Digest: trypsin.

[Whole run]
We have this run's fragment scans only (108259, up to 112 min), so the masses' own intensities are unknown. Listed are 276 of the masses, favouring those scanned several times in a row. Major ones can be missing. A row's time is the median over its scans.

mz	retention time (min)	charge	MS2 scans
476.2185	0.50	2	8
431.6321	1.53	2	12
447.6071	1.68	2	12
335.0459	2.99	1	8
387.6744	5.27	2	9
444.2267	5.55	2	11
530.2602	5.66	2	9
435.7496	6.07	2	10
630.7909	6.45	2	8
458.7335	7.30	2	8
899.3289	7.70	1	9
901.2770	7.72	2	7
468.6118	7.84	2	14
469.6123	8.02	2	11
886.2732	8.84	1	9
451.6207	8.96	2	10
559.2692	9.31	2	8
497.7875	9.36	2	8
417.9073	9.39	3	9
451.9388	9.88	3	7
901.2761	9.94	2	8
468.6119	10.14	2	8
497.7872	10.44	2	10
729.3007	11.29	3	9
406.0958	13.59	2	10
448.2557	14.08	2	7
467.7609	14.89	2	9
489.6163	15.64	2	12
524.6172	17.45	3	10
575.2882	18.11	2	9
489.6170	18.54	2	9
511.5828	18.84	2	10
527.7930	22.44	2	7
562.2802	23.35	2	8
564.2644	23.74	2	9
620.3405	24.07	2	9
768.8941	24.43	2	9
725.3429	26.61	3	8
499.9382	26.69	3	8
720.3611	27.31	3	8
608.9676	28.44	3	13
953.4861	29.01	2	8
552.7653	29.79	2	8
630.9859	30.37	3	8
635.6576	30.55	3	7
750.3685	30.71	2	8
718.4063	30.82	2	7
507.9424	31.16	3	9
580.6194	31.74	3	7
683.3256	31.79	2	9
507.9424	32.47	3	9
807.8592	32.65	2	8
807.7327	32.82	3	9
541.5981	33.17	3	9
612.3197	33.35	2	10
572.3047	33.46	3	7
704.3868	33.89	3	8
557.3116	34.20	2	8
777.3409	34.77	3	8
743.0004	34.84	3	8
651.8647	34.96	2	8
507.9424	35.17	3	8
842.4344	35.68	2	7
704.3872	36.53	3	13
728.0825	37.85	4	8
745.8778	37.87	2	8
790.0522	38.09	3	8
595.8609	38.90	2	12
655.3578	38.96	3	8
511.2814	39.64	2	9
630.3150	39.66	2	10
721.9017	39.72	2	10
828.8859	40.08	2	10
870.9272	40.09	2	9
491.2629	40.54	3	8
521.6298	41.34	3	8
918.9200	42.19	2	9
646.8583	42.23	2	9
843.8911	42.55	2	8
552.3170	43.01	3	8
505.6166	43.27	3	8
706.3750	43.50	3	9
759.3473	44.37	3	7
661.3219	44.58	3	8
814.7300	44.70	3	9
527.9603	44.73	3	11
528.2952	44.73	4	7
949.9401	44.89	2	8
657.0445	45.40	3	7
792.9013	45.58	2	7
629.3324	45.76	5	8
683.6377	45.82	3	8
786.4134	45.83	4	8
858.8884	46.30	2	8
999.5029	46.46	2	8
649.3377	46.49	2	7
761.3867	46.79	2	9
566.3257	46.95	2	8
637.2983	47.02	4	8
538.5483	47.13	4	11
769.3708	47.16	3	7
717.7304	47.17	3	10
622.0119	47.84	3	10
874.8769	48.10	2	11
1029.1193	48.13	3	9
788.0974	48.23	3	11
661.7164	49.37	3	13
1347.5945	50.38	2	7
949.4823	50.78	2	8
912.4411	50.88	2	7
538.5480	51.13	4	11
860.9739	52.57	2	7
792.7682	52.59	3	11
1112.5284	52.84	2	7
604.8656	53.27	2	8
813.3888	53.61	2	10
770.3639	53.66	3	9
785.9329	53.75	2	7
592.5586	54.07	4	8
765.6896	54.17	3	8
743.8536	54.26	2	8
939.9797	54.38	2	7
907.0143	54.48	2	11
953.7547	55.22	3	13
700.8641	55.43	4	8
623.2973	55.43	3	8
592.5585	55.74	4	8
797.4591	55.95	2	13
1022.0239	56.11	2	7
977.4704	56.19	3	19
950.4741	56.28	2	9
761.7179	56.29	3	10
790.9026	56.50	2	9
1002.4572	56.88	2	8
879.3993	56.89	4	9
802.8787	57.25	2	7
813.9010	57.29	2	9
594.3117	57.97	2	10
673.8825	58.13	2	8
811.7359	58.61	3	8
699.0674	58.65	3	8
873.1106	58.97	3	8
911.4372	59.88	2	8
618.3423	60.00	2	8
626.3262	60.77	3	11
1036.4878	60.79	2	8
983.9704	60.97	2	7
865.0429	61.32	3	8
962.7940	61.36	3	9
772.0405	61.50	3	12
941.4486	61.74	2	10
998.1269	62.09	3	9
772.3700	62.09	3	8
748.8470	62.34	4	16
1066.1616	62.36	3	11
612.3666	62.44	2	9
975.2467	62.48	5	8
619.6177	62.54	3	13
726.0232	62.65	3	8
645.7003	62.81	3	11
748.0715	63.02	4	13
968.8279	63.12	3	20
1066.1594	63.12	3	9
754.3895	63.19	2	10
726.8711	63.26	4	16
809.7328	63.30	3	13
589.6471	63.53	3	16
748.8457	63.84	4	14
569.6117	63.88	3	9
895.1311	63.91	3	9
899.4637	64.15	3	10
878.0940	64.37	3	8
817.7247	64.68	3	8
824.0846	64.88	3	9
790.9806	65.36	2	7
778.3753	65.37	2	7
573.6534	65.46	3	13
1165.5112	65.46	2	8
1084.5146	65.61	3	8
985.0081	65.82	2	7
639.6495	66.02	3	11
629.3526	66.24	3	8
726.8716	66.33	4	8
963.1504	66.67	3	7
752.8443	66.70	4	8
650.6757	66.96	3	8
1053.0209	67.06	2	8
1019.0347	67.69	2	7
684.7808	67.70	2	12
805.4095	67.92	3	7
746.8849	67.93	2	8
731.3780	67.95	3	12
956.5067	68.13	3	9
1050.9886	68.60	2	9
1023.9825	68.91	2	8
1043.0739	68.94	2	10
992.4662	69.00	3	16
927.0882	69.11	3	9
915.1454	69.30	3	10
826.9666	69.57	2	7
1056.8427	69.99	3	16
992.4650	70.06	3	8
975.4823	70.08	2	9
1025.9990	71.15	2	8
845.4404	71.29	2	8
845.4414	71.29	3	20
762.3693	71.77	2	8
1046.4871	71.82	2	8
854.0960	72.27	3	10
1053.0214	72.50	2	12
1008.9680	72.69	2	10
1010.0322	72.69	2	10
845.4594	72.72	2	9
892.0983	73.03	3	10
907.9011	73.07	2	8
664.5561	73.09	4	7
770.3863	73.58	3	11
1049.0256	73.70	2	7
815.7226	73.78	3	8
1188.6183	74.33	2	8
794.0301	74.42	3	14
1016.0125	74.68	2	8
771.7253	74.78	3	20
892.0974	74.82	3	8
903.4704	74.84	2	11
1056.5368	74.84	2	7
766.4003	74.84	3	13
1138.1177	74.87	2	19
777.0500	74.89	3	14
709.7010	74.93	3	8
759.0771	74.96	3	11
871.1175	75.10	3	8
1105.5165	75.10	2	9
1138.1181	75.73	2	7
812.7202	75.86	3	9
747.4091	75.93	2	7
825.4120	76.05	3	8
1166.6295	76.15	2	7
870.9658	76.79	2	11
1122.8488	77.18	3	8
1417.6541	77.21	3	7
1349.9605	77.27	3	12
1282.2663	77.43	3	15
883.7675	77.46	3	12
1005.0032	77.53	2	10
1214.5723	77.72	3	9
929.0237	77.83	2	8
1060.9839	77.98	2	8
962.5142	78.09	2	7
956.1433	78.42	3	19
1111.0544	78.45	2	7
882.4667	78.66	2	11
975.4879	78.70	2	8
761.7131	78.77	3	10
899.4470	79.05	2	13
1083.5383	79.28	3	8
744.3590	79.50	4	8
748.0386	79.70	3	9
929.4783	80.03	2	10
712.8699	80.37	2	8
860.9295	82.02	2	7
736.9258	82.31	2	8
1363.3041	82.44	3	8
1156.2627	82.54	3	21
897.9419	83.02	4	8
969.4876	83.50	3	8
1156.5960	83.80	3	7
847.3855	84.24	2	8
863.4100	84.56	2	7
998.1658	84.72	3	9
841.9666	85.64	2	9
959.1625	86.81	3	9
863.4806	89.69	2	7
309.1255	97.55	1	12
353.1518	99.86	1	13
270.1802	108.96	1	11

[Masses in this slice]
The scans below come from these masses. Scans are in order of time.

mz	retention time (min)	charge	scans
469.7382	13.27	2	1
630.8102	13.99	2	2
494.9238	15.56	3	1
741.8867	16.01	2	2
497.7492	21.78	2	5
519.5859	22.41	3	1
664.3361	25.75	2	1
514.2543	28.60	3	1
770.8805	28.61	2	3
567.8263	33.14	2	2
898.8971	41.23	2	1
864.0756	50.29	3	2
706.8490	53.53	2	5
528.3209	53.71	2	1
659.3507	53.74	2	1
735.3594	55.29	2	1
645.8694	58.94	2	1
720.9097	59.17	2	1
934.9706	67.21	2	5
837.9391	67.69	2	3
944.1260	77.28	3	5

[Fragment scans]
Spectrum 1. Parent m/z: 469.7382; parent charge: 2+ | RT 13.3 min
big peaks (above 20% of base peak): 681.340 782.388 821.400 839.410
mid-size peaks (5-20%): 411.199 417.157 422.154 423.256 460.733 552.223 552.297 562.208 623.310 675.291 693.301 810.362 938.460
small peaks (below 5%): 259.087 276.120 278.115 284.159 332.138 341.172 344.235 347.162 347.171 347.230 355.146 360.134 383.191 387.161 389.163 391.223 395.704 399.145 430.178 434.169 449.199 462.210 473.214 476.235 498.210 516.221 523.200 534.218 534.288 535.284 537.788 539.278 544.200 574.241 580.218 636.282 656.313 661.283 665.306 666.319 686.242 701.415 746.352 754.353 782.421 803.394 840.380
Peak annotations:
* 423.256 = y3
* 552.297 = y4
* 681.340 = y5
* 341.172 = y5(2+)
* 782.388 = y6
* 839.410 = y7
* 516.221 = b5
* 534.288 = y4-18
* 821.400 = y7-18
* 411.199 = y7-18(2+)
* 498.210 = b5-18
* 661.283 = b6-18
* 460.733 = precursor-18(2+)
* 360.134 = internal TEE
* 417.157 = internal GTEE
* 422.154 = internal EEY
* 523.200 = internal TEEY
Possible peptides:
1. VGTEEYLK (confidence 85%)
2. something unlisted (confidence 15%)

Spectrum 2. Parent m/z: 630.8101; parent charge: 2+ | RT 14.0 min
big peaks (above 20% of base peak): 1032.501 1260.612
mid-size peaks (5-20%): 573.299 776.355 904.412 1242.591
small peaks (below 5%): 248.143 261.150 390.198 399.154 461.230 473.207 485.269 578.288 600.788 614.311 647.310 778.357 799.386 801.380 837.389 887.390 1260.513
Peak annotations:
* 261.150 = y3
* 390.198 = y4
* 461.230 = y5
* 647.310 = y6
* 776.355 = y7
* 904.412 = y8
* 1032.501 = y9
* 573.299 = y10(2+)
* 485.269 = b4
* 614.311 = b5
* 887.390 = y8-17
* 1260.612 = precursor
Possible peptides:
1. DIKQEWAEGGK (confidence 99%)

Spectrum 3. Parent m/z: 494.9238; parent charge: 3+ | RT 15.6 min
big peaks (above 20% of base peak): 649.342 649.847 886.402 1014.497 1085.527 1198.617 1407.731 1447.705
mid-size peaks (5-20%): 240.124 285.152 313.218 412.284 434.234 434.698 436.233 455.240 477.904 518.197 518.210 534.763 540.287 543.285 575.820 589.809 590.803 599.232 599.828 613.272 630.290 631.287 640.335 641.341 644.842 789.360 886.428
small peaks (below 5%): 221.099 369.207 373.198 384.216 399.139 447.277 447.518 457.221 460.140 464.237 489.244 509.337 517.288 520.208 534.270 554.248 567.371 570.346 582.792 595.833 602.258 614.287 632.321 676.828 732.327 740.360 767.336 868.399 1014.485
Peak annotations:
* 518.197 = y4
* 631.287 = y5
* 732.327 = y6
* 789.360 = y7
* 886.402 = y8
* 1014.497 = y9
* 1085.527 = y10
* 1198.617 = y11
* 649.342 = y12(2+)
* 285.152 = b3
* 399.139 = y3-18
* 613.272 = y5-18
* 868.399 = y8-18
* 434.698 = y8-18(2+)
* 534.270 = y10-18(2+)
* 534.763 = y10-17(2+)
* 590.803 = y11-18(2+)
* 640.335 = y12-18(2+)
* 1407.731 = y13-18
* 489.244 = precursor-17(3+)
* 313.218 = internal LAK
* 369.207 = internal PGTL
* 630.290 = internal PGTLTC[Carbamidomethyl]
* 649.847 = y12(2+)+i
Possible peptides:
1. GQVLAKPGTLTC[Carbamidomethyl]HT (confidence 99%)

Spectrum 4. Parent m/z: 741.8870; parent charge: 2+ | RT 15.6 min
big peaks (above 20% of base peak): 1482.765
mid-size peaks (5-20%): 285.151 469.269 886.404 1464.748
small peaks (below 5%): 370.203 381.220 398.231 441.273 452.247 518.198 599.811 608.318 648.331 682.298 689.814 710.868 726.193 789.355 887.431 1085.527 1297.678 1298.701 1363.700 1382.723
Same neutral mass as scan 3, at another charge and at about the same time. Shared peaks include scan 3's b3, y4, y7, y8 and y10.
Peak annotations:
* 518.198 = y4
* 789.355 = y7
* 886.404 = y8
* 1085.527 = y10
* 599.811 = y11(2+)
* 1297.678 = y12
* 285.151 = b3
* 398.231 = b4
* 469.269 = b5
* 1363.700 = b13
* 452.247 = b5-17
* 1482.765 = precursor
Possible peptides:
1. GQVLAKPGTLTC[Carbamidomethyl]HT (confidence 99%)

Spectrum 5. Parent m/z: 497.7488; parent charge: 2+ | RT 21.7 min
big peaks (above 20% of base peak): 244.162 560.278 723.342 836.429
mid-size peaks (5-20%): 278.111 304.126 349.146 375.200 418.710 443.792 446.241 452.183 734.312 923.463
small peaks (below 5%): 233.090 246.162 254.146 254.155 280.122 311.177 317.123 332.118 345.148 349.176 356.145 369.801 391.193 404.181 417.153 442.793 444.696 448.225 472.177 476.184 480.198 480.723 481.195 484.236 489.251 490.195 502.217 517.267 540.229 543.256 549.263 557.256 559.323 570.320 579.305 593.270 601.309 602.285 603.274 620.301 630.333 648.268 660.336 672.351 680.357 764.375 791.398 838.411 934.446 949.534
Peak annotations:
* 244.162 = y2
* 375.200 = y3
* 446.241 = y4
* 560.278 = y5
* 723.342 = y6
* 836.429 = y7
* 418.710 = y7(2+)
* 923.463 = y8
* 549.263 = b5
* 620.301 = b6
* 543.256 = y5-17
* 254.146 = b3-18
* 602.285 = b6-18
* 603.274 = b6-17
* 734.312 = b7-17
* 278.111 = internal YN
* 317.123 = internal NAM
* 349.146 = internal YNA
* 391.193 = internal IYN
Possible peptides:
1. ASIYNAMPK (confidence 99%)

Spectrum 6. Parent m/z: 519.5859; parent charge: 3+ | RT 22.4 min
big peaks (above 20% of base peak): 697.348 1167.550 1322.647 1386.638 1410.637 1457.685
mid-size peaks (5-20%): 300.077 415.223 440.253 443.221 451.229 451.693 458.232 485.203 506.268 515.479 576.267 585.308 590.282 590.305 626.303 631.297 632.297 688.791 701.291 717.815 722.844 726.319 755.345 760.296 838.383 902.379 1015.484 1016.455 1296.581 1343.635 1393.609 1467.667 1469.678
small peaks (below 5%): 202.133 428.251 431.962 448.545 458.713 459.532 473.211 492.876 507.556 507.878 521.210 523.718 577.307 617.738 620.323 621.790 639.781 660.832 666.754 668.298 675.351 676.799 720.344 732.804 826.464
Peak annotations:
* 626.303 = y4
* 755.345 = y5
* 902.379 = y6
* 451.693 = y6(2+)
* 621.790 = y9(2+)
* 1386.638 = y11
* 1457.685 = y12
* 838.383 = y6-64
* 1322.647 = y11-64
* 720.344 = y12-18(2+)
Possible peptides:
1. VAGSNLLM[Oxidation]EC[Carbamidomethyl]YKR (confidence 98%)

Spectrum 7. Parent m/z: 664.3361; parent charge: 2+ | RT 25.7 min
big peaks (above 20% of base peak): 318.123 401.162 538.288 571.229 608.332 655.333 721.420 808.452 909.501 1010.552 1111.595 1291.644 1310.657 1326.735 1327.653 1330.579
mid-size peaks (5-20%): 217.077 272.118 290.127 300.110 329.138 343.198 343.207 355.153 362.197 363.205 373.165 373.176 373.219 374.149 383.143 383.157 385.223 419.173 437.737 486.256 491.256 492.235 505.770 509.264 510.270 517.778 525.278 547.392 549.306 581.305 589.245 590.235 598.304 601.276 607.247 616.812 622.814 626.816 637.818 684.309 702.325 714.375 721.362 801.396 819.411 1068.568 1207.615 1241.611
Peak annotations:
* 362.197 = y3
* 509.264 = y4
* 608.332 = y5
* 721.420 = y6
* 808.452 = y7
* 909.501 = y8
* 1010.552 = y9
* 505.770 = y9(2+)
* 1111.595 = y10
* 217.077 = b2
* 318.123 = b3
* 419.173 = b4
* 607.247 = b6
* 819.411 = b8
* 491.256 = y4-18
* 492.235 = y4-17
* 401.162 = b4-18
* 589.245 = b6-18
* 702.325 = b7-18
* 801.396 = b8-18
* 290.127 = a3
* 655.333 = precursor-18(2+)
Possible peptides:
1. SETTTSIVFTNK (confidence 99%)

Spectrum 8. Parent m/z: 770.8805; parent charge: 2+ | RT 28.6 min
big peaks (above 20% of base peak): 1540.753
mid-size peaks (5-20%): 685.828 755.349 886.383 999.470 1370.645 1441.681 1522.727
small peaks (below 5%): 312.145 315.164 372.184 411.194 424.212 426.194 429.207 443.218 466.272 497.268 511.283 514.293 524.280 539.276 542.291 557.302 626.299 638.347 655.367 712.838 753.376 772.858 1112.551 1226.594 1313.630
Compared with scan 6, this peptide measures about 15.99 Da lighter. The peaks in common include that scan's y4 and y5. Moved by the same mass: scan 6's y6 to 886.383, y11 to 1370.645, y12 to 1441.681.
Peak annotations:
* 466.272 = y3
* 626.299 = y4
* 755.349 = y5
* 886.383 = y6
* 999.470 = y7
* 1112.551 = y8
* 1226.594 = y9
* 1313.630 = y10
* 1370.645 = y11
* 685.828 = y11(2+)
* 1441.681 = y12
* 315.164 = b4
* 429.207 = b5
* 542.291 = b6
* 655.367 = b7
* 712.838 = y12-17(2+)
* 411.194 = b5-18
* 524.280 = b6-18
* 638.347 = b7-17
* 514.293 = a6
* 1540.753 = precursor
* 372.184 = internal GSNL
Possible peptides:
1. VAGSNLLMEC[Carbamidomethyl]YKR (confidence 99%)

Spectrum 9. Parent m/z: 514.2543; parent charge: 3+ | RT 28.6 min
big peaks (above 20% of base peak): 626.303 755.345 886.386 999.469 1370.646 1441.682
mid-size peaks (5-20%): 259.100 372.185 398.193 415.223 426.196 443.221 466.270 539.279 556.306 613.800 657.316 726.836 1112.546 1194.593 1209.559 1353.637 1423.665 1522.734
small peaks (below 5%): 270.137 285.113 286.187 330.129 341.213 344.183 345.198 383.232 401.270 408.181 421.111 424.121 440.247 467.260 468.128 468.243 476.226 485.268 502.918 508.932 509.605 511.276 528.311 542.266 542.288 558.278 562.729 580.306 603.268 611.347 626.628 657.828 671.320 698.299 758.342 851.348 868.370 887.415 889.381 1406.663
The same neutral mass as scan 8, in a different charge state and at about the same time. Recurring here: that scan's y3, y4, y5, y6, y7, y8, y11 and y12.
Peak annotations:
* 466.270 = y3
* 626.303 = y4
* 755.345 = y5
* 886.386 = y6
* 999.469 = y7
* 1112.546 = y8
* 613.800 = y9(2+)
* 657.316 = y10(2+)
* 1370.646 = y11
* 1441.682 = y12
* 542.288 = b6
* 286.187 = y2-17
* 868.370 = y6-18
* 1209.559 = y9-17
* 1423.665 = y12-18
* 259.100 = internal GSN
* 341.213 = internal NLL
* 372.185 = internal GSNL
Possible peptides:
1. VAGSNLLMEC[Carbamidomethyl]YKR (confidence 99%)

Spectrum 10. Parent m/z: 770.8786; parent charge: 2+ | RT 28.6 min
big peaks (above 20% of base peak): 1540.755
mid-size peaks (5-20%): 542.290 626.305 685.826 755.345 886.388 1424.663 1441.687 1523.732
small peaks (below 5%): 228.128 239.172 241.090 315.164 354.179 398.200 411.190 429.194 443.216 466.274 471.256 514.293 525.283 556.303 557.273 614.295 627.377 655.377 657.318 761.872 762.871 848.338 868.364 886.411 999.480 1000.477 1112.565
Same neutral mass as scan 9, at another charge and at about the same time. The peaks in common include that scan's y3, y4, y5, y6, y7, y8, y10(2+) and y12.
Peak annotations:
* 466.274 = y3
* 626.305 = y4
* 755.345 = y5
* 886.388 = y6
* 999.480 = y7
* 1112.565 = y8
* 657.318 = y10(2+)
* 685.826 = y11(2+)
* 1441.687 = y12
* 315.164 = b4
* 542.290 = b6
* 655.377 = b7
* 1424.663 = y12-17
* 514.293 = a6
* 627.377 = a7
* 761.872 = precursor-18(2+)
* 1540.755 = precursor
* 1000.477 = y7+i
Possible peptides:
1. VAGSNLLMEC[Carbamidomethyl]YKR (confidence 99%)

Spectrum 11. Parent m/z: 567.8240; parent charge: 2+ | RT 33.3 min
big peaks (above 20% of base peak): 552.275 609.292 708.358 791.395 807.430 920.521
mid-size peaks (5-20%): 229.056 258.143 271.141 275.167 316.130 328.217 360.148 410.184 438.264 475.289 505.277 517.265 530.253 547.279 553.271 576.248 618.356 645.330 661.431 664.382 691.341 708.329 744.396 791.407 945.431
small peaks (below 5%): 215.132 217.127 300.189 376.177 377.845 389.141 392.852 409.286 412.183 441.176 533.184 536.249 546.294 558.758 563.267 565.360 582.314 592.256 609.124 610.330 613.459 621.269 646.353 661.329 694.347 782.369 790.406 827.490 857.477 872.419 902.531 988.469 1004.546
Peak annotations:
* 275.167 = y2
* 552.275 = y4
* 609.292 = y5
* 708.358 = y6
* 807.430 = y7
* 920.521 = y8
* 328.217 = b3
* 258.143 = y2-17
* 592.256 = y5-17
* 691.341 = y6-17
* 790.406 = y7-17
* 409.286 = b4-18
* 565.360 = b6-18
Possible peptides:
1. TLLVVGNYQK (confidence 99%)

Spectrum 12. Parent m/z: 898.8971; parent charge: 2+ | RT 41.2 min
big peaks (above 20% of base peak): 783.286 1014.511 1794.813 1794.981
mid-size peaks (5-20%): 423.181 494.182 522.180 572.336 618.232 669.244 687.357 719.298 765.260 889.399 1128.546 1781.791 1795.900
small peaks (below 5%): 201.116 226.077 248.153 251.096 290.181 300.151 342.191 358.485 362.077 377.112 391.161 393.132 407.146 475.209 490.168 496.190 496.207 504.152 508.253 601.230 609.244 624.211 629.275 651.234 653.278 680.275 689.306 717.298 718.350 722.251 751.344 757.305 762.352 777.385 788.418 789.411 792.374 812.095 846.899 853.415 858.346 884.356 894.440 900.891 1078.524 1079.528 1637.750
Peak annotations:
* 572.336 = y5
* 687.357 = y6
* 788.418 = y7
* 1014.511 = y9
* 1128.546 = y10
* 393.132 = b3
* 522.180 = b4
* 669.244 = b5
* 783.286 = b6
* 751.344 = y13-17(2+)
* 651.234 = b5-18
* 251.096 = a2
* 494.182 = a4
* 391.161 = internal NEF
Possible peptides:
1. DYNEFNPETDPNITK (confidence 90%)

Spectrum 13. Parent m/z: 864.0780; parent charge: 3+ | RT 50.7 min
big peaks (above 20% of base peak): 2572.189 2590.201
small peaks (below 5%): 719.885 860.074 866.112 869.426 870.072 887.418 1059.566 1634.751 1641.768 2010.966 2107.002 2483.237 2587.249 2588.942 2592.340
Peak annotations: no ion series assigned
Possible peptides: no confident match

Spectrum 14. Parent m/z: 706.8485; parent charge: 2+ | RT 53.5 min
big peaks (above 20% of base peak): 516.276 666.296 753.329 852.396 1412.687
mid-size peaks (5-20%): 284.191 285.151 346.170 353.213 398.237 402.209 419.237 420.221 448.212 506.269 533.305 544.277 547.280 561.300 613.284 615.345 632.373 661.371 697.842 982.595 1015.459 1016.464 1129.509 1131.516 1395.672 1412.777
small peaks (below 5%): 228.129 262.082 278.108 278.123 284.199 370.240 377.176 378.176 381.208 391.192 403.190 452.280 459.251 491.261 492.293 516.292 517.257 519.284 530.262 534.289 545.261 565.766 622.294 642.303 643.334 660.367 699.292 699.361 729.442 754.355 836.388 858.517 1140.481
Peak annotations:
* 419.237 = y3
* 506.269 = y4
* 666.296 = y5
* 753.329 = y6
* 852.396 = y7
* 1015.459 = y8
* 1129.509 = y9
* 398.237 = b4
* 561.300 = b5
* 660.367 = b6
* 402.209 = y3-17
* 613.284 = y10-17(2+)
* 381.208 = b4-17
* 544.277 = b5-17
* 643.334 = b6-17
* 370.240 = a4
* 533.305 = a5
* 632.373 = a6
* 697.842 = precursor-18(2+)
* 1412.687 = precursor
* 391.192 = internal LNY
* 1016.464 = y8+i
Possible peptides:
1. IGLNYVSC[Carbamidomethyl]SPFR (confidence 99%)

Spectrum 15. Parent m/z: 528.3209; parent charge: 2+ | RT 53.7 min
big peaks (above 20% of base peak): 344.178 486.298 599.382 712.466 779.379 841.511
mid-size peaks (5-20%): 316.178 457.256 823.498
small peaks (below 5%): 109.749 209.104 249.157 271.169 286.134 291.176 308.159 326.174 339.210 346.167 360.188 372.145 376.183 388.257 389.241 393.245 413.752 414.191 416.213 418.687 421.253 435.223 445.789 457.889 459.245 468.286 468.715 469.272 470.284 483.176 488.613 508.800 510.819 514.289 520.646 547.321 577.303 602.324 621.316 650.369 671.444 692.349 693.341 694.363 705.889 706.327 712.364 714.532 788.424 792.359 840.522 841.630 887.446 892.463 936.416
Peak annotations:
* 389.241 = y3
* 486.298 = y4
* 599.382 = y5
* 712.466 = y6
* 841.511 = y7
* 421.253 = y7(2+)
* 344.178 = b3
* 457.256 = b4
* 271.169 = y2-17
* 468.286 = y4-18
* 469.272 = y4-17
* 823.498 = y7-18
Possible peptides:
1. TIEILPTIR (confidence 90%)

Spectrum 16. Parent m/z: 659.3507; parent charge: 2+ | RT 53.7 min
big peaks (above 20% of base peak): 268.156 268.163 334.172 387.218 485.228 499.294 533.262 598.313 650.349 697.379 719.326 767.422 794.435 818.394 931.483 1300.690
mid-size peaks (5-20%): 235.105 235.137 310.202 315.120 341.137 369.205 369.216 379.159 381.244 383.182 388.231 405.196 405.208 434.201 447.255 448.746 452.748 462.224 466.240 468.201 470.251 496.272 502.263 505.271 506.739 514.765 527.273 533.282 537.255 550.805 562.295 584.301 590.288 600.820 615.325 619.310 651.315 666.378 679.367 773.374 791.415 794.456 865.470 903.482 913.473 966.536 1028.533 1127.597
Peak annotations:
* 387.218 = y4
* 235.105 = b2
* 334.172 = b3
* 405.208 = b4
* 533.262 = b5
* 590.288 = b6
* 719.326 = b7
* 818.394 = b8
* 931.483 = b9
* 1028.533 = b10
* 1127.597 = b11
* 369.205 = y4-18
* 767.422 = y8-18
* 913.473 = b9-18
* 505.271 = a5
* 562.295 = a6
* 903.482 = a9
* 650.349 = precursor-18(2+)
* 268.163 = internal PVA
* 381.244 = internal LPVA
Possible peptides:
1. AYVAQGEVLPVAT (confidence 99%)

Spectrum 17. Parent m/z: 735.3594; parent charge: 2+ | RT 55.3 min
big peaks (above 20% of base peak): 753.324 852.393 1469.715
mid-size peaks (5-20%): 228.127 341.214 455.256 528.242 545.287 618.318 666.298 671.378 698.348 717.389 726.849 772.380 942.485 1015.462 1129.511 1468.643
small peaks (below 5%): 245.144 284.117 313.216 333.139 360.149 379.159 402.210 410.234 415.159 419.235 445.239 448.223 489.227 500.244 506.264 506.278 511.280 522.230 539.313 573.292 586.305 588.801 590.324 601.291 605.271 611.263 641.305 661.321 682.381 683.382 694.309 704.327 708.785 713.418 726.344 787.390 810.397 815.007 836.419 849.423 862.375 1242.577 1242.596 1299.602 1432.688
Compared with scan 14, this peptide measures about 57.02 Da heavier. Recurring here: scan 14's y3, y4, y5, y6, y7, y8 and y9. Shifted by that mass: scan 14's b4 to 455.256, b5 to 618.318, b6 to 717.389.
Peak annotations:
* 419.235 = y3
* 506.264 = y4
* 666.298 = y5
* 753.324 = y6
* 852.393 = y7
* 1015.462 = y8
* 1129.511 = y9
* 1242.596 = y10
* 1299.602 = y11
* 341.214 = b3
* 455.256 = b4
* 618.318 = b5
* 717.389 = b6
* 402.210 = y3-17
* 641.305 = y11-18(2+)
* 601.291 = b5-17
* 787.390 = b7-17
* 313.216 = a3
* 590.324 = a5
* 726.344 = precursor-18(2+)
* 726.849 = precursor-17(2+)
Possible peptides:
1. [Carbamidomethyl]-IGLNYVSC[Carbamidomethyl]SPFR (confidence 85%)
2. something unlisted (confidence 15%)

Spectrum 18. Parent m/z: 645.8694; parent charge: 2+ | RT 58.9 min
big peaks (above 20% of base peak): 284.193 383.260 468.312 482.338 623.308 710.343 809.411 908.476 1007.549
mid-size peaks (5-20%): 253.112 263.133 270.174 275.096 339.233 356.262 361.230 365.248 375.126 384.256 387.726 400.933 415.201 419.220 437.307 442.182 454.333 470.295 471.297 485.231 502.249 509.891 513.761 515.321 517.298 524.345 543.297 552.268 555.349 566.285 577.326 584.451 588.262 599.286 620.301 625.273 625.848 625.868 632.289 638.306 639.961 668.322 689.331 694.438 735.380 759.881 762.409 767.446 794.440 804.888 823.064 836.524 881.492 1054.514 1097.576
Peak annotations:
* 419.220 = y5
* 566.285 = y6
* 623.308 = y7
* 710.343 = y8
* 809.411 = y9
* 908.476 = y10
* 1007.549 = y11
* 284.193 = b3
* 383.260 = b4
* 482.338 = b5
* 365.248 = b4-18
* 454.333 = a5
Possible peptides:
1. GILVVVSGFSGAGK (confidence 99%)

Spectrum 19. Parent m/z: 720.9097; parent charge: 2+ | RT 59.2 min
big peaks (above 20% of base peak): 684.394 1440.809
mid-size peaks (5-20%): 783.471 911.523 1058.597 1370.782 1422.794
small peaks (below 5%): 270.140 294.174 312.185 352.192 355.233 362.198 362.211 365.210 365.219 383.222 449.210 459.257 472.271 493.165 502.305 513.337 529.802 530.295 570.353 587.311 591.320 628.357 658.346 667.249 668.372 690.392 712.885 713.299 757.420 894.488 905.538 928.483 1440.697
Peak annotations:
* 513.337 = y5
* 570.353 = y6
* 684.394 = y7
* 783.471 = y8
* 911.523 = y9
* 1058.597 = y10
* 529.802 = y10(2+)
* 270.140 = b3
* 383.222 = b4
* 530.295 = b5
* 658.346 = b6
* 757.420 = b7
* 928.483 = b9
* 894.488 = y9-17
* 628.357 = y12-17(2+)
* 365.219 = b4-18
* 355.233 = a4
* 1440.809 = precursor
* 459.257 = internal PTLF
* 587.311 = internal PTLFQ
Possible peptides:
1. APTLFQVNGPVGLK (confidence 99%)

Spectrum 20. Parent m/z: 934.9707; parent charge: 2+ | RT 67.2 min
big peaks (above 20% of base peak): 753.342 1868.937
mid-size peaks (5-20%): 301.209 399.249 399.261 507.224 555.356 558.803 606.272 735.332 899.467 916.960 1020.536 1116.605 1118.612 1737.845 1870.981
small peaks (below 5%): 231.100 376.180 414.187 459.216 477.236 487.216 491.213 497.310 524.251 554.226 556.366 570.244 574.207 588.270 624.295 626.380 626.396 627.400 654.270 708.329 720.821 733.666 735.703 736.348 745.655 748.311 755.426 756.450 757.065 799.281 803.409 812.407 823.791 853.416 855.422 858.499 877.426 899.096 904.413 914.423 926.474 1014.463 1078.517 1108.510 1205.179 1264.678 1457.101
Peak annotations:
* 399.261 = y4
* 555.356 = y5
* 626.396 = y6
* 755.426 = y7
* 1116.605 = y10
* 558.803 = y10(2+)
* 477.236 = b4
* 606.272 = b5
* 753.342 = b6
* 1737.845 = b15
* 459.216 = b4-18
* 588.270 = b5-18
* 735.332 = b6-18
* 926.474 = precursor-17(2+)
* 1868.937 = precursor
* 491.213 = internal PYTE
Possible peptides:
1. VFTEEFPYTEARPAVI (confidence 99%)

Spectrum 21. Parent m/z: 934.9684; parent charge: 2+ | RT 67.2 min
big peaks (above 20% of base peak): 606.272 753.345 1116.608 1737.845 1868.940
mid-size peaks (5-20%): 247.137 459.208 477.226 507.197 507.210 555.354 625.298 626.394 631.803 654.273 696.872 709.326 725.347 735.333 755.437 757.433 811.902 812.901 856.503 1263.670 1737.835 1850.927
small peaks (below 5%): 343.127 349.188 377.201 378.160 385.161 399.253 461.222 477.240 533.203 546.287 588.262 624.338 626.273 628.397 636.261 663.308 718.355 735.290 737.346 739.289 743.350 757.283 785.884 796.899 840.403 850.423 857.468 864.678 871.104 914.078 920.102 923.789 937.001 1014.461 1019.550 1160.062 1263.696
Same precursor as scan 20 and at about the same time. Shared peaks include scan 20's b5, b6, b15, y4, y5, y6, y7 and y10.
Peak annotations:
* 399.253 = y4
* 555.354 = y5
* 626.394 = y6
* 755.437 = y7
* 856.503 = y8
* 1019.550 = y9
* 1116.608 = y10
* 1263.670 = y11
* 696.872 = y12(2+)
* 811.902 = y14(2+)
* 477.240 = b4
* 606.272 = b5
* 753.345 = b6
* 1737.845 = b15
* 588.262 = b5-18
* 735.333 = b6-18
* 725.347 = a6
* 1868.940 = precursor
* 507.210 = internal FTEE
* 718.355 = internal PYTEAR
Possible peptides:
1. VFTEEFPYTEARPAVI (confidence 99%)

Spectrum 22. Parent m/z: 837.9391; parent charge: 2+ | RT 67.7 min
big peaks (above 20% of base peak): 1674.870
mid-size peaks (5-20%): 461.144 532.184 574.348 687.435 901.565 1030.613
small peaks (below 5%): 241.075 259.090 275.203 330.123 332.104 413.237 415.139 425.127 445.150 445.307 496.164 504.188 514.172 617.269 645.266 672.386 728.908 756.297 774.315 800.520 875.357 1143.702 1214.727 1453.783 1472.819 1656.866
Peak annotations:
* 275.203 = y2
* 445.307 = y4
* 574.348 = y5
* 687.435 = y6
* 800.520 = y7
* 901.565 = y8
* 1030.613 = y9
* 1143.702 = y10
* 1214.727 = y11
* 672.386 = y12(2+)
* 1472.819 = y13
* 332.104 = b3
* 461.144 = b4
* 532.184 = b5
* 645.266 = b6
* 774.315 = b7
* 875.357 = b8
* 514.172 = b5-18
* 756.297 = b7-18
* 504.188 = a5
* 617.269 = a6
* 1674.870 = precursor
* 259.090 = internal EE
* 413.237 = internal LEAV
* 445.150 = internal DEEA
Possible peptides:
1. SDEEAIETILEAVKK (confidence 99%)

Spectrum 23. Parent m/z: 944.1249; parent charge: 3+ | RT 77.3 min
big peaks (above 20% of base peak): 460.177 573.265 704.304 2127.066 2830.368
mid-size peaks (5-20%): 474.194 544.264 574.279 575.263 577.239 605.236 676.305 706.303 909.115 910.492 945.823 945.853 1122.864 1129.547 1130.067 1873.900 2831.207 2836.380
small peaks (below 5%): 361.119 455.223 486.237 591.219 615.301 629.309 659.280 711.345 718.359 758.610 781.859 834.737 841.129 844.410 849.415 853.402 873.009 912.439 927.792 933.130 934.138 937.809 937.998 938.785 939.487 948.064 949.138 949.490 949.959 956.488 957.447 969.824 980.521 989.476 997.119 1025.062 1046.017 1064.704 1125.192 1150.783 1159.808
Peak annotations:
* 1873.900 = y17
* 2127.066 = y20
* 1129.547 = y21(2+)
* 460.177 = b4
* 573.265 = b5
* 704.304 = b6
* 957.447 = b9
* 676.305 = a6
* 474.194 = internal C[Carbamidomethyl]AEL
Possible peptides:
1. VC[Carbamidomethyl]AELMPGVPQVGVFDTAFHQTMPAK (confidence 60%)
2. something unlisted (confidence 40%)

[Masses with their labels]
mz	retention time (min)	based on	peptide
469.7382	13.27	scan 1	VGTEEYLK
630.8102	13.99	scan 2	DIKQEWAEGGK
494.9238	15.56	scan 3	GQVLAKPGTLTC[Carbamidomethyl]HT
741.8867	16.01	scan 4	GQVLAKPGTLTC[Carbamidomethyl]HT
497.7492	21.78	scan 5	ASIYNAMPK
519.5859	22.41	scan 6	VAGSNLLM[Oxidation]EC[Carbamidomethyl]YKR
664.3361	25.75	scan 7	SETTTSIVFTNK
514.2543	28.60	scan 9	VAGSNLLMEC[Carbamidomethyl]YKR
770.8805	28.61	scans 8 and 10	VAGSNLLMEC[Carbamidomethyl]YKR
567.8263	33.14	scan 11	TLLVVGNYQK
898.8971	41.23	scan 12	DYNEFNPETDPNITK
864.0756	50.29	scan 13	unknown
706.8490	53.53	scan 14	IGLNYVSC[Carbamidomethyl]SPFR
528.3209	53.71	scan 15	TIEILPTIR
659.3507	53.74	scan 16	AYVAQGEVLPVAT
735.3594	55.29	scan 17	[Carbamidomethyl]-IGLNYVSC[Carbamidomethyl]SPFR
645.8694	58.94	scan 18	GILVVVSGFSGAGK
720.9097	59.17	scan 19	APTLFQVNGPVGLK
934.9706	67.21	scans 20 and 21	VFTEEFPYTEARPAVI
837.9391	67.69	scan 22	SDEEAIETILEAVKK
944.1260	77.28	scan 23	VC[Carbamidomethyl]AELMPGVPQVGVFDTAFHQTMPAK (uncertain)